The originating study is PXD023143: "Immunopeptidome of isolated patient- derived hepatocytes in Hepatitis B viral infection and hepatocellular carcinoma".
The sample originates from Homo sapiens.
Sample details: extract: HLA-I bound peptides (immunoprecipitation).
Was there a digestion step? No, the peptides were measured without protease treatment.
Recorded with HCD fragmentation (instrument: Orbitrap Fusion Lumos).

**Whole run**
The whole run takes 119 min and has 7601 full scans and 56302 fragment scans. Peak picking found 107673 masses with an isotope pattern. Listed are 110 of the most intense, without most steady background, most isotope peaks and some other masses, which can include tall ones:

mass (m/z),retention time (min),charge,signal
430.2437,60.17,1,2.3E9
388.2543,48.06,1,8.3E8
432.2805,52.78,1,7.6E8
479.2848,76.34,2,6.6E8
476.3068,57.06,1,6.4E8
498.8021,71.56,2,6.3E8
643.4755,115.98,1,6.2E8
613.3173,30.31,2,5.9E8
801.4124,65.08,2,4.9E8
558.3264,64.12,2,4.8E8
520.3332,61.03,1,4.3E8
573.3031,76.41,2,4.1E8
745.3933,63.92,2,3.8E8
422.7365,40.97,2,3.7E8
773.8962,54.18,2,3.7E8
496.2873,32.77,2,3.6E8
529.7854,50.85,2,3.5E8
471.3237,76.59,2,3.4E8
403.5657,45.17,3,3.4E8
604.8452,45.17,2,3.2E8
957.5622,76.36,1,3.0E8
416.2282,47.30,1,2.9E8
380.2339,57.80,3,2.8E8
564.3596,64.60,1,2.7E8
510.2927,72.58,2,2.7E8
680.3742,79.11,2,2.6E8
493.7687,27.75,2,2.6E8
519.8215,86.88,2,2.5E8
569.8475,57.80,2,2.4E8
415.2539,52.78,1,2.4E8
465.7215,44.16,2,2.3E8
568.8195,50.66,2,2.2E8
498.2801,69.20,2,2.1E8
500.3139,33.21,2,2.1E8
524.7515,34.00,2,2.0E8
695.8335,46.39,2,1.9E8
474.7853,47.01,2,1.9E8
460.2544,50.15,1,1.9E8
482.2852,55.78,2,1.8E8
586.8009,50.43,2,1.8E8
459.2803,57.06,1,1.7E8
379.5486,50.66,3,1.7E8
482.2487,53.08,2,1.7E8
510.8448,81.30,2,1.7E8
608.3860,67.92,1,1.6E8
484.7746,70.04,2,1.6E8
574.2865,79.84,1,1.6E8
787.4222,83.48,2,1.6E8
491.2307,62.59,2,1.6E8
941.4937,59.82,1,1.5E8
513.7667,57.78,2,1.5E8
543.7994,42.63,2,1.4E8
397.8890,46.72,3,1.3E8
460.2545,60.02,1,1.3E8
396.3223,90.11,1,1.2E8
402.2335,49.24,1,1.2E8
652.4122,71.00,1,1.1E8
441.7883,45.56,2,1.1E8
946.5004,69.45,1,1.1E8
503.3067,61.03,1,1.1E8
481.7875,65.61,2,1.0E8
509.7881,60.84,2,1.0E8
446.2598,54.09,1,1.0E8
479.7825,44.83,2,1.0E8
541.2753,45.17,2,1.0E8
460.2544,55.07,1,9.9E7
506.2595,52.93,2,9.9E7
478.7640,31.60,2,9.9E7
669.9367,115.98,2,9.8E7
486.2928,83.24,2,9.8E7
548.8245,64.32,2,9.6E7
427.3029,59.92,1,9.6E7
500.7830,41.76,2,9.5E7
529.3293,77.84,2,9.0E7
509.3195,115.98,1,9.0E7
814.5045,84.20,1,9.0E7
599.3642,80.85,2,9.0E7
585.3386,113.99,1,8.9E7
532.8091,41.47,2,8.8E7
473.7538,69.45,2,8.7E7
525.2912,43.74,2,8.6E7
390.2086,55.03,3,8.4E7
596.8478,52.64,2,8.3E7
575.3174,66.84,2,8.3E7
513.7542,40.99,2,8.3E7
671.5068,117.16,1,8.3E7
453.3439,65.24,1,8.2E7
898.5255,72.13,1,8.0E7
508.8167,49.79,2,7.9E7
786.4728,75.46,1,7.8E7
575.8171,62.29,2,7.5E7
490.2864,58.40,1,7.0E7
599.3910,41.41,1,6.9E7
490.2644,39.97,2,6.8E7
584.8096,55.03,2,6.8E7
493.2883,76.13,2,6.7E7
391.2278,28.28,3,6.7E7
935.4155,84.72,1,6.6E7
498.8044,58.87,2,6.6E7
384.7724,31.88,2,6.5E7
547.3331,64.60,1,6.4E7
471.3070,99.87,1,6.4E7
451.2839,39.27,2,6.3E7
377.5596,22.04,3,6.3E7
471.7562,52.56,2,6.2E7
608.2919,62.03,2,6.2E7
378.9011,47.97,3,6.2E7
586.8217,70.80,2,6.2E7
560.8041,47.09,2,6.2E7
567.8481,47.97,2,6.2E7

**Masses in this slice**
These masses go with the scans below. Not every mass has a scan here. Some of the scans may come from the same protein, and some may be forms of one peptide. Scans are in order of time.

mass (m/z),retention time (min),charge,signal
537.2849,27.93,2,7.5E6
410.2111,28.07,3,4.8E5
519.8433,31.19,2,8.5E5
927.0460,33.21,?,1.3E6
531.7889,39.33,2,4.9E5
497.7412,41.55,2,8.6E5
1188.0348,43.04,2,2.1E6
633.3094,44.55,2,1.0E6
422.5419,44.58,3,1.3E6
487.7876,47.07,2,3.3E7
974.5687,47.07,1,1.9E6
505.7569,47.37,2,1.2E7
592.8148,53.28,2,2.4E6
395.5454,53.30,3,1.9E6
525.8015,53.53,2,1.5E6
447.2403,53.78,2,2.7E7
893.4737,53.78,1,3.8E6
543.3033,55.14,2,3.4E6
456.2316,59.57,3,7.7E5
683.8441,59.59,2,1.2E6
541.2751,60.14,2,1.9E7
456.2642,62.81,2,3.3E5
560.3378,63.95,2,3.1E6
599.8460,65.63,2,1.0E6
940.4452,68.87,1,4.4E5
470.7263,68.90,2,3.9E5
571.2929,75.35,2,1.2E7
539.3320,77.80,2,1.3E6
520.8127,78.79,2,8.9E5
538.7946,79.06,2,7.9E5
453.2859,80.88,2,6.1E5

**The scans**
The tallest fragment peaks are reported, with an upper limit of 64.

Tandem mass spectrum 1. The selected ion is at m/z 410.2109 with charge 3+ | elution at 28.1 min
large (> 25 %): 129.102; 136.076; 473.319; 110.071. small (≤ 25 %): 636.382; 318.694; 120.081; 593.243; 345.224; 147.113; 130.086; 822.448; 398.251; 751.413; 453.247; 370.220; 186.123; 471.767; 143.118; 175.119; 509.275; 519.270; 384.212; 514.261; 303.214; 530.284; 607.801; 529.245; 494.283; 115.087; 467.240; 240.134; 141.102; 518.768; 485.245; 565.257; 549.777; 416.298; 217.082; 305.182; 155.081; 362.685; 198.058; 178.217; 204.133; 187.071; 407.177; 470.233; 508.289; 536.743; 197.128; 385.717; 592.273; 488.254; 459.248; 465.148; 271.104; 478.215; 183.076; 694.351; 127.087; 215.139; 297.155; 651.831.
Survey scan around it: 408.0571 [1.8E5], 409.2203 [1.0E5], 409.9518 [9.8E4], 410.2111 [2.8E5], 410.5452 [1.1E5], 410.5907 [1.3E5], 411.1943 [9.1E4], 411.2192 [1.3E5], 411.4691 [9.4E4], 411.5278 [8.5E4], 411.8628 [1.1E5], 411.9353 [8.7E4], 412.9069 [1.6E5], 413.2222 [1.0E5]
Candidates:
1. KMM(+15.99)ADYGIRK [0.95]
Protein: Ubiquitin D (UBD, O15205)
Annotation: {"129.102": "y1-H2O", "136.076": "imm Y", "473.319": "y4", "636.382": "y5", "318.694": "y5++", "593.243": "b5", "147.113": "y1", "130.086": "y1-NH3", "822.448": "y7", "751.413": "y6", "453.247": "y8-CH4SO++", "303.214": "y2", "529.245": "b5-CH4SO", "485.245": "y8++", "416.298": "y3", "407.177": "b3", "465.148": "int. MM(+15.99)AD", "478.215": "b4"}

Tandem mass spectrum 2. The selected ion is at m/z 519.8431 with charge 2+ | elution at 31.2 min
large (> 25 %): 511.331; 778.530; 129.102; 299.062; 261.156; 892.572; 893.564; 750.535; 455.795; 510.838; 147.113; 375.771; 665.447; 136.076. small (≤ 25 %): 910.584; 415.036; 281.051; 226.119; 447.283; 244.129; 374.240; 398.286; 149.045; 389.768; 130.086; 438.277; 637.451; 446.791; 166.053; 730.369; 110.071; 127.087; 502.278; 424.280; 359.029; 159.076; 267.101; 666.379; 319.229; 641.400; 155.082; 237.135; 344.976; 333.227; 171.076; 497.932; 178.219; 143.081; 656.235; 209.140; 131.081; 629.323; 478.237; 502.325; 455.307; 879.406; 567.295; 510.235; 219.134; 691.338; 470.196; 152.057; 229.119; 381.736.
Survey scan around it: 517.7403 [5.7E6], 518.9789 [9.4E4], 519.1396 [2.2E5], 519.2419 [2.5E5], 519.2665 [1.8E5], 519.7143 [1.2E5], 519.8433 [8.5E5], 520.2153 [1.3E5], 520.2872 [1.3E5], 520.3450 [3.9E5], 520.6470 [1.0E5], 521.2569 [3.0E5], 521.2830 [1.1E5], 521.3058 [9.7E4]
Candidates:
1. RLKGPLLNK [0.99]
Protein: Complement C3 (C3, P01024)
Annotation: {"511.331": "p-NH3++", "778.530": "b7", "129.102": "y1-H2O", "261.156": "y2", "892.572": "b8", "750.535": "a7", "510.838": "p-H2O++", "147.113": "y1", "665.447": "b6", "244.129": "y2-NH3", "374.240": "y3", "398.286": "b3", "389.768": "b7++", "130.086": "y1-NH3", "438.277": "b4-NH3", "637.451": "a6", "446.791": "b8++", "127.087": "int. GP-CO", "641.400": "y6", "155.082": "int. GP", "333.227": "b6++", "455.307": "b4"}

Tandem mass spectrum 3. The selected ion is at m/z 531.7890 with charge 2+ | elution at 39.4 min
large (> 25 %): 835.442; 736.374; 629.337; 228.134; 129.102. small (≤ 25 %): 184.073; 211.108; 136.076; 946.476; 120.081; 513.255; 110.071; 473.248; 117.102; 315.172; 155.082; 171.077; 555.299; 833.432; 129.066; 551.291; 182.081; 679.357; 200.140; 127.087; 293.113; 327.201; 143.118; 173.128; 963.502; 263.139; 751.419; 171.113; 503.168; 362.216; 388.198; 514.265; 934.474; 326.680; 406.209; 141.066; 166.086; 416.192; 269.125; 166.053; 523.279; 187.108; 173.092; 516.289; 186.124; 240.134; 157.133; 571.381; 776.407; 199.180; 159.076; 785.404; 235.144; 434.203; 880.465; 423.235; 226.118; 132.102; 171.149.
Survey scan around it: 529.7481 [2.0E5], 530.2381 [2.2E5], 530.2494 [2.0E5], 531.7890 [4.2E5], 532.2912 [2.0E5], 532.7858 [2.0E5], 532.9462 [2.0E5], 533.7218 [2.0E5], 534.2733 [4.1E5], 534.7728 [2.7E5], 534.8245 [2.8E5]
Candidates:
1. VQVGQQRTF [0.99]
Protein: Complement C3 (C3, P01024)
Annotation: {"835.442": "y7", "736.374": "y6", "228.134": "b2", "211.108": "b2-NH3", "946.476": "y8-NH3", "120.081": "imm F", "473.248": "y8-H2O++", "551.291": "y4", "679.357": "y5", "200.140": "a2", "327.201": "b3", "963.502": "y8", "406.209": "y3-NH3", "166.086": "y1", "523.279": "p-NH3++", "880.465": "b8-NH3", "423.235": "y3"}

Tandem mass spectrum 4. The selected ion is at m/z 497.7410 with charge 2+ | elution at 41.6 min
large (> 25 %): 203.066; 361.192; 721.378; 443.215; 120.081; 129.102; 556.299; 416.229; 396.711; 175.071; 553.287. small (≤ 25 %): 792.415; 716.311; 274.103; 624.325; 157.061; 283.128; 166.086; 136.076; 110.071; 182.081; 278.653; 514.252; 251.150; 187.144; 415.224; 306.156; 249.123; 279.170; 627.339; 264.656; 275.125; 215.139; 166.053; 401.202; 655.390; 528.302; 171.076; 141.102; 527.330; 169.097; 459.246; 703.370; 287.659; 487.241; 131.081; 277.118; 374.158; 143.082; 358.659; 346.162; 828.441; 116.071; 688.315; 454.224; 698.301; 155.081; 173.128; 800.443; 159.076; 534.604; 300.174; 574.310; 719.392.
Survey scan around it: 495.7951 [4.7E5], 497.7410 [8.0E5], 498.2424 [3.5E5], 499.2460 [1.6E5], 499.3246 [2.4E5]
Candidates:
1. SDAPAHHLF [0.99]
Protein: RNA cytidine acetyltransferase (NAT10, Q9H0A0)
Annotation: {"203.066": "b2", "361.192": "y6++", "721.378": "y6", "443.215": "int. PAHH", "120.081": "imm F", "556.299": "int. PAHHL", "416.229": "y3", "396.711": "y7++", "175.071": "a2", "553.287": "y4", "792.415": "y7", "716.311": "b7", "274.103": "b3", "624.325": "y5", "166.086": "y1", "110.071": "imm H", "251.150": "int. HL", "306.156": "int. PAH", "279.170": "y2", "275.125": "int. HH", "141.102": "int. AP-CO", "169.097": "int. AP", "459.246": "int. AHHL", "358.659": "b7++", "346.162": "int. AHH", "688.315": "a7", "454.224": "y8++", "698.301": "b7-H2O"}

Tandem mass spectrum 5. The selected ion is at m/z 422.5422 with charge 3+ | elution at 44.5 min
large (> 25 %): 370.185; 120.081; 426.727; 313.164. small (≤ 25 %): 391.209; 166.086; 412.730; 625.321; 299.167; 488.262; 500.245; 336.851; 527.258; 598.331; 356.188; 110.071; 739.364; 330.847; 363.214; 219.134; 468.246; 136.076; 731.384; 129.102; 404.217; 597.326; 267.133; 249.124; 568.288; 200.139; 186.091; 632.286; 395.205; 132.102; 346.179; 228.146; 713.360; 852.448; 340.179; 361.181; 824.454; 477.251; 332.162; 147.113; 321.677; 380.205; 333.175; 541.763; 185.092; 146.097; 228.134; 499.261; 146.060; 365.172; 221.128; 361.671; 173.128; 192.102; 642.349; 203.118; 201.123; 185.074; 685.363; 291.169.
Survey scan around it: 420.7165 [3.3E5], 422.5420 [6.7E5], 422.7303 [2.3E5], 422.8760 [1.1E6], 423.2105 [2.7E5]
Candidates:
1. RAYPHNLM(+15.99)TF [0.99]
Protein: Translocating chain-associated membrane protein 1 (TRAM1, Q15629)
Annotation: {"370.185": "b6++", "120.081": "imm F", "426.727": "b7++", "313.164": "b5++", "391.209": "b3", "166.086": "y1", "625.321": "b5", "488.262": "b4", "500.245": "b8++", "527.258": "y4", "110.071": "imm H", "739.364": "b6", "363.214": "a3", "136.076": "imm Y", "597.326": "a5", "267.133": "y2", "249.124": "y2-H2O", "200.139": "int. NL-CO", "228.146": "b2", "852.448": "b7", "361.181": "b6-H2O++", "824.454": "a7", "332.162": "int. AYP", "541.763": "b9-H2O++", "228.134": "int. NL", "361.671": "b6-NH3++"}

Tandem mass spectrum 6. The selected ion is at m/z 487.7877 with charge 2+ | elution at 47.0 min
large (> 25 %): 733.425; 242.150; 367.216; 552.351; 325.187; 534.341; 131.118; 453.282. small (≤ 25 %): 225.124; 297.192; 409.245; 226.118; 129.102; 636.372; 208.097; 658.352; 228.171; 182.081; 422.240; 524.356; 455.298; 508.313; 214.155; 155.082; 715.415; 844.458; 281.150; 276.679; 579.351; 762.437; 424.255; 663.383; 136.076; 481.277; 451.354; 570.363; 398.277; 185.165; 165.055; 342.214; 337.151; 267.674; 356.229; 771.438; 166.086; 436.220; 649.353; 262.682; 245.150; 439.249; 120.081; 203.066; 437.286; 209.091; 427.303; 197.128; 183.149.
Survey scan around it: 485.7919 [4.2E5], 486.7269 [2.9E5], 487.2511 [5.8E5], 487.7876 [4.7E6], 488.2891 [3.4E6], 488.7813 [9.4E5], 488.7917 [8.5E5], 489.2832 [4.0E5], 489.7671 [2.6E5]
Candidates:
1. IQPGAVKVY [0.99]
Protein: Complement C3 (C3, P01024)
Annotation: {"733.425": "y7", "242.150": "b2", "367.216": "y7++", "552.351": "int. PGAVKV", "325.187": "int. PGAV", "453.282": "int. PGAVK", "225.124": "b2-NH3", "409.245": "y3", "226.118": "int. QP", "636.372": "y6", "228.171": "int. VK", "182.081": "y1", "508.313": "y4", "214.155": "a2", "155.082": "int. PG", "844.458": "y8-NH3", "281.150": "y2", "579.351": "y5", "136.076": "imm Y", "398.277": "int. AVKV", "356.229": "int. GAVK"}

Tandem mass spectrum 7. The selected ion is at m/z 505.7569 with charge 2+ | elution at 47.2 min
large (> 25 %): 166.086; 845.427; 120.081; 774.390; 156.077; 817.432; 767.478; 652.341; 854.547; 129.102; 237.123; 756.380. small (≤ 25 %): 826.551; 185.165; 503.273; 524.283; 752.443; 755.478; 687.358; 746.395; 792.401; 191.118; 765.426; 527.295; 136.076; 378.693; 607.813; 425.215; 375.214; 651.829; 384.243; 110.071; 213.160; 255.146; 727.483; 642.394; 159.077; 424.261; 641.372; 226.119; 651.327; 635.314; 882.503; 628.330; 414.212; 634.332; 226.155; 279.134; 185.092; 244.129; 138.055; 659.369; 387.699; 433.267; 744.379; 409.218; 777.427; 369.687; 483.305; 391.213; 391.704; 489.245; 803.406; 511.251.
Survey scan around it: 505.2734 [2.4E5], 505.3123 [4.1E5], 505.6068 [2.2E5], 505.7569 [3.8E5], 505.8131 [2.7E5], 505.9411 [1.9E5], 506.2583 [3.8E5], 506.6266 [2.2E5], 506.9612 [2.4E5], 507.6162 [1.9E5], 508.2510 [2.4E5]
Candidates:
1. AFRQPSSAF [0.99]
Protein: Complement C3 (C3, P01024)
Annotation: {"166.086": "y1", "845.427": "b8", "120.081": "imm F", "774.390": "b7", "817.432": "a8", "237.123": "y2", "756.380": "b7-H2O", "503.273": "b4", "687.358": "b6", "746.395": "a7", "792.401": "y7", "191.118": "a2", "378.693": "b7-H2O++", "375.214": "b3", "414.212": "b8-H2O++", "387.699": "b7++"}

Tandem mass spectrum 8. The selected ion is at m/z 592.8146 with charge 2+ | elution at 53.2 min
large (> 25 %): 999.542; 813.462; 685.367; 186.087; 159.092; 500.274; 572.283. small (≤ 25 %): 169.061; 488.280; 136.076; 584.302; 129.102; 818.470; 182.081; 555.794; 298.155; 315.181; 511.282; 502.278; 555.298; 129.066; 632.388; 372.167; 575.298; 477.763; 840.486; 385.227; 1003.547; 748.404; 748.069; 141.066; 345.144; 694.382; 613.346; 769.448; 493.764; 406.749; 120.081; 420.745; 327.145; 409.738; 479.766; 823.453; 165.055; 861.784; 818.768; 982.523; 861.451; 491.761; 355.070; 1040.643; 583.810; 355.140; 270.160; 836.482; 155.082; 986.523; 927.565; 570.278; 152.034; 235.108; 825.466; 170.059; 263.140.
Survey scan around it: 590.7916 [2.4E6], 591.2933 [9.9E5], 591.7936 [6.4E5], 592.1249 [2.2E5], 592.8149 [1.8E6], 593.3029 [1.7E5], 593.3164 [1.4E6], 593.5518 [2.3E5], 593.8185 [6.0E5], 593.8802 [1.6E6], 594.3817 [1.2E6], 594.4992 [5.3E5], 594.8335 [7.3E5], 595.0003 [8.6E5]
Candidates:
1. GQWKIRAYY [0.99]
Protein: Complement C3 (C3, P01024)
Annotation: {"999.542": "y7", "813.462": "y6", "685.367": "y5", "186.087": "b2", "159.092": "imm W", "500.274": "y7++", "572.283": "y4", "169.061": "b2-NH3", "136.076": "imm Y", "584.302": "p-NH3++", "182.081": "y1", "555.794": "y8-NH3++", "315.181": "int. WK", "502.278": "b8++", "372.167": "b3", "840.486": "b7", "385.227": "b6++", "1003.547": "b8", "345.144": "y2", "613.346": "b5", "769.448": "b6", "493.764": "b8-NH3++", "420.745": "b7++", "823.453": "b7-NH3", "982.523": "y7-NH3", "491.761": "y7-NH3++", "583.810": "p-H2O++", "355.140": "b3-NH3", "986.523": "b8-NH3", "235.108": "int. AY"}

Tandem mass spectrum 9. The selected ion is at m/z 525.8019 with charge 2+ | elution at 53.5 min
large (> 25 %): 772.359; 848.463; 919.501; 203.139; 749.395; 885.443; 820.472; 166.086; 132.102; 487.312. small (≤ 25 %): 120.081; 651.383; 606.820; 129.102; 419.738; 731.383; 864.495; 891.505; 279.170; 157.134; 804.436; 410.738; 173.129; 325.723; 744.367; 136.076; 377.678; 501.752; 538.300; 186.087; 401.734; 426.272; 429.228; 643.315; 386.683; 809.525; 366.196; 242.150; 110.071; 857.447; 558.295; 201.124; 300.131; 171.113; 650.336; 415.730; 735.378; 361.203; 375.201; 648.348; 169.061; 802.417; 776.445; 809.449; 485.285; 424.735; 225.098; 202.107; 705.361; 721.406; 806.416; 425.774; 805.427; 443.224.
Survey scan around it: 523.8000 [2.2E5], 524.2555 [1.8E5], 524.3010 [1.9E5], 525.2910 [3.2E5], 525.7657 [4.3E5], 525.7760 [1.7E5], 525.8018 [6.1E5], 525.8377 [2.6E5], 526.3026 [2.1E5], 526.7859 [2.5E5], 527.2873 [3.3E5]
Candidates:
1. LQRSYTVAI [0.99]
Protein: Complement C3 (C3, P01024)
Annotation: {"848.463": "b7", "919.501": "b8", "203.139": "y2", "749.395": "b6", "820.472": "a7", "132.102": "y1", "731.383": "b6-H2O", "891.505": "a8", "136.076": "imm Y", "366.196": "b6-H2O++", "242.150": "b2", "415.730": "b7-H2O++", "375.201": "b6++", "648.348": "b5", "809.449": "y7", "485.285": "b4", "424.735": "b7++"}

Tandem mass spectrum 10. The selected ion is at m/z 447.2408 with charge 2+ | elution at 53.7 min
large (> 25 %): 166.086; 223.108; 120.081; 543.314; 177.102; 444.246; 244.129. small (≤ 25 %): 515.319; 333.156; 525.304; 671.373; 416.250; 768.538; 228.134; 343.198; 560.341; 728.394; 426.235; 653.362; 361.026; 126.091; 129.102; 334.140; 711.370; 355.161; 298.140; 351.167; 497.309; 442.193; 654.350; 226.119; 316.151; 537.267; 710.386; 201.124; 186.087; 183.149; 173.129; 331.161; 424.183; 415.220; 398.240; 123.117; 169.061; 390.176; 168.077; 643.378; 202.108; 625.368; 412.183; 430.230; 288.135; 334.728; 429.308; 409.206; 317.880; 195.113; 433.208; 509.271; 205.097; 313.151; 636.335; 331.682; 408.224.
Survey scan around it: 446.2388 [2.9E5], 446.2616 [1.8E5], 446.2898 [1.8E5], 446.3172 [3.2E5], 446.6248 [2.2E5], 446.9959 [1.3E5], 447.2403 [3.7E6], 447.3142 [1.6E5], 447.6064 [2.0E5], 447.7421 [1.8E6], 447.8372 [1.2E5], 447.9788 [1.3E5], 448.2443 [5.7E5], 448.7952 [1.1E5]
Candidates:
1. KDSIVQGF [0.99]
Protein: 116 kDa U5 small nuclear ribonucleoprotein component (EFTUD2, Q15029)
Annotation: {"166.086": "y1", "223.108": "y2", "120.081": "imm F", "543.314": "b5", "444.246": "b4", "244.129": "b2", "515.319": "a5", "333.156": "y3-H2O", "525.304": "b5-H2O", "671.373": "b6", "416.250": "a4", "228.134": "int. VQ", "728.394": "b7", "426.235": "b4-H2O", "653.362": "b6-H2O", "334.140": "y3-NH3", "711.370": "b7-NH3", "298.140": "int. DSI-H2O", "351.167": "y3", "654.350": "b6-NH3", "226.119": "b2-H2O", "316.151": "int. DSI", "710.386": "b7-H2O", "201.124": "int. SI", "186.087": "int. QG", "173.129": "int. SI-CO", "331.161": "b3", "415.220": "int. DSIV", "398.240": "int. IVQG", "643.378": "a6", "433.208": "y4-NH3", "205.097": "y2-H2O", "313.151": "b3-H2O"}

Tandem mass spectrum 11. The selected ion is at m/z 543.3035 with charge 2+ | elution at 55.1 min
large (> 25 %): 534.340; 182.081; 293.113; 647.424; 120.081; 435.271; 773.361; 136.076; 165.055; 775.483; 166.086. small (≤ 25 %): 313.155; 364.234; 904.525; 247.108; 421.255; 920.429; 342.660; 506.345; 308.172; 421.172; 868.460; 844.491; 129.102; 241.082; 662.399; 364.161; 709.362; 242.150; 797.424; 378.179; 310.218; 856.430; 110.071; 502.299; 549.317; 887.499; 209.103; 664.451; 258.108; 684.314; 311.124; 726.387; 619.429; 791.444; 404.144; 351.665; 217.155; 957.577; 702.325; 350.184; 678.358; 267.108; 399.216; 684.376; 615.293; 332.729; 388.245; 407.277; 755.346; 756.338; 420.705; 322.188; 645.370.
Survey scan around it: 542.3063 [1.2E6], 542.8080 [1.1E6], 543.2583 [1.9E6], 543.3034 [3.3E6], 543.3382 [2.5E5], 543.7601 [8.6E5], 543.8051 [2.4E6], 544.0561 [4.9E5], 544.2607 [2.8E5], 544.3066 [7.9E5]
Candidates:
1. IIHAVIQEY [0.99]
Protein: Translocating chain-associated membrane protein 1 (TRAM1, Q15629)
Annotation: {"534.340": "b5", "182.081": "y1", "293.113": "y2-H2O", "647.424": "b6", "435.271": "b4", "136.076": "imm Y", "775.483": "b7", "364.234": "b3", "904.525": "b8", "421.255": "int. IHAV", "506.345": "a5", "308.172": "int. HAV", "421.172": "y3-H2O", "242.150": "int. IQ", "110.071": "imm H", "887.499": "b8-NH3", "209.103": "int. HA", "258.108": "int. QE", "311.124": "y2", "619.429": "a6", "388.245": "b7++", "407.277": "a4", "322.188": "int. IHA"}
Likely interfering peptide: KM(+15.99)NPQSAFF (2+), giving y1 166.086, y2 313.155, b5 615.293, b6 702.325, b7 773.361, b8 920.429

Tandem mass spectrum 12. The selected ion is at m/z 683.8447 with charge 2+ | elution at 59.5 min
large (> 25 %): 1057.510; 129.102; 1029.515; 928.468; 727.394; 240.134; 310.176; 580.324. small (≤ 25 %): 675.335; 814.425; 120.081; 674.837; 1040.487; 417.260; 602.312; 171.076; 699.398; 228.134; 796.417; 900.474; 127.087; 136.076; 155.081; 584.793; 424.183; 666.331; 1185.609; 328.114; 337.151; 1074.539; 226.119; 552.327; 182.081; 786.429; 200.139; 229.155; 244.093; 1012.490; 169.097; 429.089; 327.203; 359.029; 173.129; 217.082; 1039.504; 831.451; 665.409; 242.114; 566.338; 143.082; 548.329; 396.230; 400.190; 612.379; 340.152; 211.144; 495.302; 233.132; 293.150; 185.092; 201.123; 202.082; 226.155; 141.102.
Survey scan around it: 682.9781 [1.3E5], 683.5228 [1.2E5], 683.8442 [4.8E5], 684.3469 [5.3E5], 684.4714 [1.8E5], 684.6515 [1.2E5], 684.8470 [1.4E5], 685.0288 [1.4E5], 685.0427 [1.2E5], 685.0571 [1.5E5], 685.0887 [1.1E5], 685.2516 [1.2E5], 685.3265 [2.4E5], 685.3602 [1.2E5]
Candidates:
1. RLFYFSNEKY [0.99]
Protein: Translocating chain-associated membrane protein 1 (TRAM1, Q15629)
Annotation: {"1057.510": "b8", "1029.515": "a8", "928.468": "b7", "727.394": "b5", "310.176": "y2", "580.324": "b4", "675.335": "p-NH3++", "814.425": "b6", "120.081": "imm F", "674.837": "p-H2O++", "1040.487": "b8-NH3", "417.260": "b3", "699.398": "a5", "796.417": "b6-H2O", "900.474": "a7", "136.076": "imm Y", "584.793": "b9-NH3++", "1185.609": "b9", "552.327": "a4", "182.081": "y1", "786.429": "a6", "244.093": "int. NE", "1039.504": "b8-H2O", "293.150": "y2-NH3", "202.082": "int. SN"}

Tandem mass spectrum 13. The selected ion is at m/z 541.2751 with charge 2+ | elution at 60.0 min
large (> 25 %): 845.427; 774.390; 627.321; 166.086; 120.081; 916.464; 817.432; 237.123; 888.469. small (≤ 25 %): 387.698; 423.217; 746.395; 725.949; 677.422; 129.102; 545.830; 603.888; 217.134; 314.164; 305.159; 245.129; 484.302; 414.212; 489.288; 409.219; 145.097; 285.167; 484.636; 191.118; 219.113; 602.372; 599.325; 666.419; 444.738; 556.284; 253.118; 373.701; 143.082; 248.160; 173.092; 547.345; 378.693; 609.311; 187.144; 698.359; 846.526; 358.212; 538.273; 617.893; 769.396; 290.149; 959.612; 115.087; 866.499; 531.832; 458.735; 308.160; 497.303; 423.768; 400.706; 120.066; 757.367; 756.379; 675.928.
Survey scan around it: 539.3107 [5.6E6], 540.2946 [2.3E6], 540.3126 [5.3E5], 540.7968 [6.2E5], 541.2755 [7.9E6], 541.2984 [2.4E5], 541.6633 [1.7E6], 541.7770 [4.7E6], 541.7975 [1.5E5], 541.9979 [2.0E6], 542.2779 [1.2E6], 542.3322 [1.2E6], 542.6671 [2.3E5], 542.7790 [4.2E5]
Candidates:
1. RQPSSAFAAF [0.99]
Protein: Complement C3 (C3, P01024)
Annotation: {"845.427": "b8", "774.390": "b7", "627.321": "b6", "166.086": "y1", "120.081": "imm F", "916.464": "b9", "817.432": "a8", "237.123": "y2", "888.469": "a9", "387.698": "b7++", "423.217": "b8++", "746.395": "a7", "314.164": "b6++", "305.159": "b6-H2O++", "414.212": "b8-H2O++", "285.167": "b2", "219.113": "y2-H2O", "599.325": "a6", "556.284": "b5", "143.082": "int. AA", "378.693": "b7-H2O++", "609.311": "b6-H2O", "538.273": "b5-H2O", "290.149": "y3-H2O", "115.087": "int. AA-CO", "458.735": "b9++", "308.160": "y3", "757.367": "b7-NH3", "756.379": "b7-H2O"}

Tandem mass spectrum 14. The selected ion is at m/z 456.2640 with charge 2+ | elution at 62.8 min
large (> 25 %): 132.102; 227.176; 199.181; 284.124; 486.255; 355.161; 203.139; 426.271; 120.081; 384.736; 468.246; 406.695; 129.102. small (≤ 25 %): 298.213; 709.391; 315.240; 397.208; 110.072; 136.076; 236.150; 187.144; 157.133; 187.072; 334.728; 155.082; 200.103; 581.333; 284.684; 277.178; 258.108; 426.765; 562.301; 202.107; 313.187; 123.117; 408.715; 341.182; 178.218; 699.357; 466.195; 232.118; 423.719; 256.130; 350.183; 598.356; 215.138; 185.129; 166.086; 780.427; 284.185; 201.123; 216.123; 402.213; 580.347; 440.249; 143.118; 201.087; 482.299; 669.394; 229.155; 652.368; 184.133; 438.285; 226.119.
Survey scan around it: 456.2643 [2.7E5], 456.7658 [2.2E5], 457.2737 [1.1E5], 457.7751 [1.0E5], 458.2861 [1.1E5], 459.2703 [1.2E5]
Candidates:
1. LLAQPGEAL [0.99]
Protein: Telomeric repeat-binding factor 2-interacting protein 1 (TERF2IP, Q9NYB0)
Annotation: {"132.102": "y1", "227.176": "b2", "199.181": "a2", "284.124": "int. PGE", "486.255": "y5", "355.161": "int. PGEA", "203.139": "y2", "426.271": "b4", "468.246": "y5-H2O", "298.213": "b3", "709.391": "b7", "258.108": "int. GEA", "313.187": "int. LAQ", "185.129": "y2-H2O", "780.427": "b8", "580.347": "b6"}

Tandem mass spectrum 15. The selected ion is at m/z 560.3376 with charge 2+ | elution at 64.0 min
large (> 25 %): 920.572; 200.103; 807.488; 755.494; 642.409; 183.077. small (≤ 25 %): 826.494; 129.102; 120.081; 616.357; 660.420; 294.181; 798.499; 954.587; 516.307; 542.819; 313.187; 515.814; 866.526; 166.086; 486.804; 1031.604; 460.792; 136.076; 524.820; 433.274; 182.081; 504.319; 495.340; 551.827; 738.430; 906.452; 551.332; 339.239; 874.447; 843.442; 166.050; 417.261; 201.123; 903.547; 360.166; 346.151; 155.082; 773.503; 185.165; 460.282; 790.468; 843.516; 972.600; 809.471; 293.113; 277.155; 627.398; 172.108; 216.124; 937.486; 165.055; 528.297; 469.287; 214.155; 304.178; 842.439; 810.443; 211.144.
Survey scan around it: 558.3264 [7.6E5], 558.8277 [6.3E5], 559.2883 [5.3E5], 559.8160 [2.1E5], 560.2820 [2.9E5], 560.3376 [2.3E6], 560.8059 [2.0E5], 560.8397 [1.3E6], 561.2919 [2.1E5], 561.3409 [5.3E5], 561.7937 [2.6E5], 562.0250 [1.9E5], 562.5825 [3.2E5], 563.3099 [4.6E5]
Candidates:
1. AQIFRPLKF [0.99]
Protein: 116 kDa U5 small nuclear ribonucleoprotein component (EFTUD2, Q15029)
Annotation: {"920.572": "y7", "200.103": "b2", "807.488": "y6", "183.077": "b2-NH3", "826.494": "b7", "120.081": "imm F", "616.357": "b5", "660.420": "y5", "294.181": "y2", "798.499": "a7", "954.587": "b8", "516.307": "y8-NH3++", "313.187": "b3", "166.086": "y1", "1031.604": "y8-NH3", "460.792": "y7++", "524.820": "y8++", "504.319": "y4", "495.340": "int. RPLK", "551.827": "p-NH3++", "551.332": "p-H2O++", "339.239": "int. PLK", "417.261": "int. IFR", "903.547": "y7-NH3", "790.468": "y6-NH3", "809.471": "b7-NH3", "277.155": "y2-NH3", "172.108": "a2", "469.287": "b8-NH3++", "304.178": "int. FR", "211.144": "int. PL"}

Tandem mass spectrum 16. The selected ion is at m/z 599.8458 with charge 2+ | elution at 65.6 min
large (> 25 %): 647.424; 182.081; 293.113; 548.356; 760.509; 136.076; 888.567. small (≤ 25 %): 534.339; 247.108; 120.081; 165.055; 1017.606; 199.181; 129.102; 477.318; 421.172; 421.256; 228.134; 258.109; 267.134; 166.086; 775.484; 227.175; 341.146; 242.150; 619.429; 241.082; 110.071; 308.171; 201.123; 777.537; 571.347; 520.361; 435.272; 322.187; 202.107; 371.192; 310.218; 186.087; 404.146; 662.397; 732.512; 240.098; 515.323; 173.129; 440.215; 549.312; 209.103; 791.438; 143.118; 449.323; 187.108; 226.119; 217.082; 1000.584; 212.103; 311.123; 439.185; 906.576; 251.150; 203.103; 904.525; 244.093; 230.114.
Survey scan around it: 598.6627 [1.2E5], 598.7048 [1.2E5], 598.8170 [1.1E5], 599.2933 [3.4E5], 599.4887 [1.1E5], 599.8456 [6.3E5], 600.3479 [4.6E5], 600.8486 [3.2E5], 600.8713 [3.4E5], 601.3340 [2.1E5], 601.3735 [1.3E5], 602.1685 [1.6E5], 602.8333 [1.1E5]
Compared with scan 11, the neutral mass is about 113.08 Da heavier. The peaks in common include that scan's y1 and y2. Moved by the same mass: that scan's b3 to 477.318 (b4 here), b4 to 548.356 (b5 here), b5 to 647.424 (b6 here), b6 to 760.509 (b7 here), b7 to 888.567 (b8 here).
Candidates:
1. IIIHAVIQEY [0.99]
Protein: Translocating chain-associated membrane protein 1 (TRAM1, Q15629)
Annotation: {"647.424": "b6", "182.081": "y1", "293.113": "y2-H2O", "548.356": "b5", "760.509": "b7", "136.076": "imm Y", "888.567": "b8", "1017.606": "b9", "199.181": "a2", "477.318": "b4", "421.172": "y3-H2O", "421.256": "int. IHAV", "258.109": "int. QE", "227.175": "b2", "242.150": "int. IQ", "619.429": "a6", "110.071": "imm H", "308.171": "int. HAV", "520.361": "a5", "435.272": "int. IIHA", "322.187": "int. IHA", "371.192": "int. IQE", "732.512": "a7", "240.098": "int. QE-H2O", "209.103": "int. HA", "449.323": "a4", "1000.584": "b9-NH3", "311.123": "y2", "439.185": "y3", "251.150": "int. IH", "230.114": "int. QE-CO"}

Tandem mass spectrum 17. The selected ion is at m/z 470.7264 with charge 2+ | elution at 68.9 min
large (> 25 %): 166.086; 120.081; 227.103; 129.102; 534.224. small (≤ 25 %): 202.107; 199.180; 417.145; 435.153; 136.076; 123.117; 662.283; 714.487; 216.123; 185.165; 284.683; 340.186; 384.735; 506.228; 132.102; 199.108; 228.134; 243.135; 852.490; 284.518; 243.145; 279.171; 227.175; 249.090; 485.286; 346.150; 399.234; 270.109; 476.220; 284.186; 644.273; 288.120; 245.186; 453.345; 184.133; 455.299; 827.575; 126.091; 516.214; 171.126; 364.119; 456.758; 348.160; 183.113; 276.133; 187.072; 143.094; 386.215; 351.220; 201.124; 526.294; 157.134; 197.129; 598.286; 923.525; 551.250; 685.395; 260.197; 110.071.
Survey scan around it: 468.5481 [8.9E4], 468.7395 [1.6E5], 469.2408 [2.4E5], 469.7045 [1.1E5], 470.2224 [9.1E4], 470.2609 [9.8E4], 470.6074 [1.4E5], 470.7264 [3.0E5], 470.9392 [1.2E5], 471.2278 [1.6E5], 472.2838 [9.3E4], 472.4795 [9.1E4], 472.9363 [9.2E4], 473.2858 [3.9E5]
Candidates:
1. ADTM(+15.99)VQIF [0.95]
Protein: Aspartate--tRNA ligase, cytoplasmic (DARS1, P14868)
Annotation: {"166.086": "y1", "120.081": "imm F", "534.224": "b5", "417.145": "b4-H2O", "435.153": "b4", "662.283": "b6", "506.228": "a5", "279.171": "y2", "270.109": "b3-H2O", "476.220": "int. TM(+15.99)VQ", "644.273": "b6-H2O", "288.120": "b3", "516.214": "b5-H2O", "364.119": "int. DTM(+15.99)", "348.160": "int. TM(+15.99)V", "187.072": "b2", "598.286": "b6-CH4SO"}

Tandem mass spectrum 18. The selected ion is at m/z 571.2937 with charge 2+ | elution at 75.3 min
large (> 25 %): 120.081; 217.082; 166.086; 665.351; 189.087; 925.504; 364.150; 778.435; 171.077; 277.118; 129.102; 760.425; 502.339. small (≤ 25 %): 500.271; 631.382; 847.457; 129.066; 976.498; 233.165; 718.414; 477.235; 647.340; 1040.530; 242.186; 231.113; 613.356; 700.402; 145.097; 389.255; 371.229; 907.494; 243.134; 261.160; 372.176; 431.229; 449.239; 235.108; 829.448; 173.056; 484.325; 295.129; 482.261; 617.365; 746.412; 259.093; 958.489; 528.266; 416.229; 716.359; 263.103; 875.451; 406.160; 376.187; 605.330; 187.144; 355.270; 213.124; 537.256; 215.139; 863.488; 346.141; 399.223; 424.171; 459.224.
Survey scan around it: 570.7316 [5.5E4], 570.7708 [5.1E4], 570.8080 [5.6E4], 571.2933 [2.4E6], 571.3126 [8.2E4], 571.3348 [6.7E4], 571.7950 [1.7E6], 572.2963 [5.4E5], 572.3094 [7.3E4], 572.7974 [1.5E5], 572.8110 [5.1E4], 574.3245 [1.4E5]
Candidates:
1. TDFIKIEEF [0.99]
Protein: Chloride intracellular channel protein 2 (CLIC2, O15247)
Annotation: {"120.081": "imm F", "217.082": "b2", "166.086": "y1", "665.351": "y5", "189.087": "a2", "925.504": "y7", "364.150": "b3", "778.435": "y6", "277.118": "y2-H2O", "760.425": "y6-H2O", "502.339": "int. FIKI", "500.271": "int. KIEE", "847.457": "b7", "976.498": "b8", "233.165": "int. FI-CO", "718.414": "b6", "477.235": "b4", "647.340": "y5-H2O", "1040.530": "y8", "242.186": "int. IK", "700.402": "b6-H2O", "389.255": "int. FIK", "371.229": "int. KIE", "907.494": "y7-H2O", "243.134": "int. IE", "261.160": "int. FI", "372.176": "int. IEE", "449.239": "a4", "235.108": "int. DF-CO", "829.448": "b7-H2O", "295.129": "y2", "259.093": "int. EE", "958.489": "b8-H2O", "263.103": "int. DF", "406.160": "y3-H2O", "376.187": "int. DFI", "605.330": "b5", "355.270": "int. IKI", "537.256": "y4", "215.139": "int. IE-CO", "346.141": "b3-H2O", "424.171": "y3", "459.224": "b4-H2O"}

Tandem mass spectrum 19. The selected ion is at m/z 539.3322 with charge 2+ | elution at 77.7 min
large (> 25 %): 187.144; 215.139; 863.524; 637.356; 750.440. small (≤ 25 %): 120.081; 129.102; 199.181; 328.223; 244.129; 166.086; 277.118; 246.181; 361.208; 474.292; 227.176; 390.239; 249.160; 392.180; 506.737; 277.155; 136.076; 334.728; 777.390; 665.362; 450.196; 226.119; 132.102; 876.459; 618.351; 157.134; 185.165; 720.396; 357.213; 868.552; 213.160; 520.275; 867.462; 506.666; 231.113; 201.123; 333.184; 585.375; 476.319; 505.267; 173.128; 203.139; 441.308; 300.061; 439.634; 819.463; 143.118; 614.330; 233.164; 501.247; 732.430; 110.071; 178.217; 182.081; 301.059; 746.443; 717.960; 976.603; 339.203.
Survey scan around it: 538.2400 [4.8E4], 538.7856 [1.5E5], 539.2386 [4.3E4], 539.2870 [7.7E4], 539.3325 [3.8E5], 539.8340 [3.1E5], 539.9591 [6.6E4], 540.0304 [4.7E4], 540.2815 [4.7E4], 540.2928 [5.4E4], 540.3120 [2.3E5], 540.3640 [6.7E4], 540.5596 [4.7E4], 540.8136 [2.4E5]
Candidates:
1. TLIIYLDKV [0.99]
Protein: Complement C3 (C3, P01024)
Annotation: {"187.144": "a2", "215.139": "b2", "863.524": "y7", "637.356": "y5", "750.440": "y6", "199.181": "int. LI-CO", "328.223": "b3", "244.129": "int. DK", "246.181": "y2", "361.208": "y3", "474.292": "y4", "227.176": "int. LI", "390.239": "int. IIY", "249.160": "int. IY-CO", "392.180": "int. YLD", "277.155": "int. IY", "136.076": "imm Y", "357.213": "int. LDK", "520.275": "int. YLDK", "505.267": "int. IYLD", "441.308": "b4", "732.430": "y6-H2O", "976.603": "y8"}

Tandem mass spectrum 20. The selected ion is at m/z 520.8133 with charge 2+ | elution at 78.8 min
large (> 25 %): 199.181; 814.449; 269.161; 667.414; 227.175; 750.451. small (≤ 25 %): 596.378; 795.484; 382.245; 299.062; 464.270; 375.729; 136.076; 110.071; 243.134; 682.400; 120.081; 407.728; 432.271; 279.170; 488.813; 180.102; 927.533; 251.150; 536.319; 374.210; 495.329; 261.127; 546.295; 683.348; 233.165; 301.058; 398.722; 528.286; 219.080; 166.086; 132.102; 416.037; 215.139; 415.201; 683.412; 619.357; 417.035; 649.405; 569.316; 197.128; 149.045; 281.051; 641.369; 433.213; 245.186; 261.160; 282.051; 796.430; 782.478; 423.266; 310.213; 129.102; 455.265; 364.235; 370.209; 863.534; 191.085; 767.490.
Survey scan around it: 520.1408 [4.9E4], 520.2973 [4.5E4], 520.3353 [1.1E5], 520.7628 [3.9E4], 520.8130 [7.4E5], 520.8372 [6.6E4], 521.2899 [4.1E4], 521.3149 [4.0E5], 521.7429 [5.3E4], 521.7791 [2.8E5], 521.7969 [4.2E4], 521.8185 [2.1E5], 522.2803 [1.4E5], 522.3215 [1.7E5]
Candidates:
1. LLM(+15.99)ATILHL [0.99]
Protein: Coatomer subunit beta (COPB1, P53618)
Annotation: {"199.181": "a2", "814.449": "y7", "269.161": "y2", "667.414": "y6", "227.175": "b2", "750.451": "y7-CH4SO", "596.378": "y5", "382.245": "y3", "464.270": "y8++", "375.729": "y7-CH4SO++", "110.071": "imm H", "407.728": "y7++", "432.271": "y8-CH4SO++", "488.813": "p-CH4SO++", "927.533": "y8", "251.150": "y2-H2O", "374.210": "b3", "495.329": "y4", "261.127": "int. LM(+15.99)", "546.295": "b5", "398.722": "y7-H2O++", "528.286": "b5-H2O", "219.080": "int. M(+15.99)A", "132.102": "y1", "215.139": "int. TI", "649.405": "y6-H2O", "197.128": "int. TI-H2O", "641.369": "b6-H2O", "433.213": "int. LM(+15.99)AT", "310.213": "b3-CH4SO", "455.265": "b8++", "364.235": "y3-H2O", "863.534": "y8-CH4SO", "191.085": "int. M(+15.99)A-CO"}

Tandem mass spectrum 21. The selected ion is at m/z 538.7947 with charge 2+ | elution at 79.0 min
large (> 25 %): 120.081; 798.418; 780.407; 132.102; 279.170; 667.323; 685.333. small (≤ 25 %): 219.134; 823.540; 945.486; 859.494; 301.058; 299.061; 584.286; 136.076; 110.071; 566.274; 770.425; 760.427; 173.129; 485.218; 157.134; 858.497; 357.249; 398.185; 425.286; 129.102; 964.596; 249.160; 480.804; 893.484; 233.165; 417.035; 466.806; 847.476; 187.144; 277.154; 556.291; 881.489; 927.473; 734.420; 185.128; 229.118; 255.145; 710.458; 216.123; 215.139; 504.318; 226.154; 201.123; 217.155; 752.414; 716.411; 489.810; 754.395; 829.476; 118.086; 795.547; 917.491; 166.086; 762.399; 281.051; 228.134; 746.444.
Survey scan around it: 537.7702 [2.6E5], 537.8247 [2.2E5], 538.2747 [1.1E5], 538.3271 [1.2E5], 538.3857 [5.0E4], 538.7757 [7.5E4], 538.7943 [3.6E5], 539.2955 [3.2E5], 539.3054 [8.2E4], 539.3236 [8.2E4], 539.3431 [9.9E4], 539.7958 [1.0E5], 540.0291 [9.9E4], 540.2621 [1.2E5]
Candidates:
1. M(+15.99)LHSVTLFL [0.98]
Protein: Secretory carrier-associated membrane protein 2 (SCAMP2, O15127)
Annotation: {"120.081": "imm F", "798.418": "b7", "780.407": "b7-H2O", "132.102": "y1", "279.170": "y2", "667.323": "b6-H2O", "685.333": "b6", "945.486": "b8", "584.286": "b5", "110.071": "imm H", "566.274": "b5-H2O", "770.425": "a7", "173.129": "int. VT-CO", "485.218": "b4", "398.185": "b3", "187.144": "int. TL-CO", "556.291": "a5", "881.489": "b8-CH4SO", "927.473": "b8-H2O", "734.420": "b7-CH4SO", "215.139": "int. TL", "201.123": "int. VT", "917.491": "a8"}
Likely interfering peptide: ALM(+15.99)ELFPKL (2+), giving b2 185.128, y3 357.249, y4 504.318, y6 746.444, y7 893.484

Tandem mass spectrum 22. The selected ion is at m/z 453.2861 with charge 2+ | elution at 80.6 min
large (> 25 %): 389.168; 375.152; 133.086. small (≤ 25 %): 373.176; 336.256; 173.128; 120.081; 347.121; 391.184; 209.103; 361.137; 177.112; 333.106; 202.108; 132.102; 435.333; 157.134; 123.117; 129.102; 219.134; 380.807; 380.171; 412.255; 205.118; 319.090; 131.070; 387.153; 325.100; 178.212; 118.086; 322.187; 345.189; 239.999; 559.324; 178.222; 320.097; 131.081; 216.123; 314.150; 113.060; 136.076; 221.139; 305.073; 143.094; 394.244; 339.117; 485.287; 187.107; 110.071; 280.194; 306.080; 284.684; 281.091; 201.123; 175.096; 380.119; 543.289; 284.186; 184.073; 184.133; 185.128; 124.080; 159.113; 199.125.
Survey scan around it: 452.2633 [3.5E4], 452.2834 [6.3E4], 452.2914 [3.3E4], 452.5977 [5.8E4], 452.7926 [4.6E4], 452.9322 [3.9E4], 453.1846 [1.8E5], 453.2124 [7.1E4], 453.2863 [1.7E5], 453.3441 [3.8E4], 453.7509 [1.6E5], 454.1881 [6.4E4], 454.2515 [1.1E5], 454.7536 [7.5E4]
Candidates: not identified

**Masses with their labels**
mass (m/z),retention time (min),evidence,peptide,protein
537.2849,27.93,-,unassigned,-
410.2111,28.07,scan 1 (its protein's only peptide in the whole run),KMM(+15.99)ADYGIRK,UBD (rests on one peptide)
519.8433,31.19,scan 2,RLKGPLLNK,C3
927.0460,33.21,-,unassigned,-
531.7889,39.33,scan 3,VQVGQQRTF,C3
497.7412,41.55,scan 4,SDAPAHHLF,NAT10
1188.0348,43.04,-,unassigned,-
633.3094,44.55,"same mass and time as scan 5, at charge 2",RAYPHNLM(+15.99)TF,TRAM1
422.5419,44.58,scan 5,RAYPHNLM(+15.99)TF,TRAM1
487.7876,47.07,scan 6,IQPGAVKVY,C3
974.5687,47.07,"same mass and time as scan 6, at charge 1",IQPGAVKVY,C3
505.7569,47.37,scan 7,AFRQPSSAF,C3
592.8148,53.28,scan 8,GQWKIRAYY,C3
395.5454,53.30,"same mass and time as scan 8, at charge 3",GQWKIRAYY,C3
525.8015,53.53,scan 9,LQRSYTVAI,C3
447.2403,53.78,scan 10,KDSIVQGF,EFTUD2
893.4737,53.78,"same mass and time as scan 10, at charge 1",KDSIVQGF,EFTUD2
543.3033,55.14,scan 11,IIHAVIQEY,TRAM1
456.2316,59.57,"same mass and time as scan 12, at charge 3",RLFYFSNEKY,TRAM1
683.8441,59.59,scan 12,RLFYFSNEKY,TRAM1
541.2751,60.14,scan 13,RQPSSAFAAF,C3
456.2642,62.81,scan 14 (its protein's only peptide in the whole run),LLAQPGEAL,TERF2IP (rests on one peptide)
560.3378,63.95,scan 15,AQIFRPLKF,EFTUD2
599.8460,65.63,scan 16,IIIHAVIQEY,TRAM1
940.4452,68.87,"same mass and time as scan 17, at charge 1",ADTM(+15.99)VQIF,DARS1
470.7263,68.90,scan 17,ADTM(+15.99)VQIF,DARS1
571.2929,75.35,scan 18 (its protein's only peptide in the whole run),TDFIKIEEF,CLIC2 (rests on one peptide)
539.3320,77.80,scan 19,TLIIYLDKV,C3
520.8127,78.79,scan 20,LLM(+15.99)ATILHL,COPB1
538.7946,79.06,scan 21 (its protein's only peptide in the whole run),M(+15.99)LHSVTLFL,SCAMP2 (rests on one peptide)
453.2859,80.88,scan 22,unassigned,-

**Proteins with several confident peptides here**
- Scans 2, 3, 6, 7, 8, 9, 13 and 19: 8 peptides of Complement C3 (C3, P01024). These scans cover residues 202-210, 1058-1069, 1183-1191, 1201-1209, 1443-1451, 1472-1480 and 1576-1584 of its 1663 residues.
- Scans 5, 11, 12 and 16: 4 peptides of Translocating chain-associated membrane protein 1 (TRAM1, Q15629). These scans cover residues 91-100, 154-163 and 237-246 of its 374 residues.
- Scans 10 and 15: 2 peptides of 116 kDa U5 small nuclear ribonucleoprotein component (EFTUD2, Q15029). These scans cover residues 574-582 and 763-770 of its 972 residues.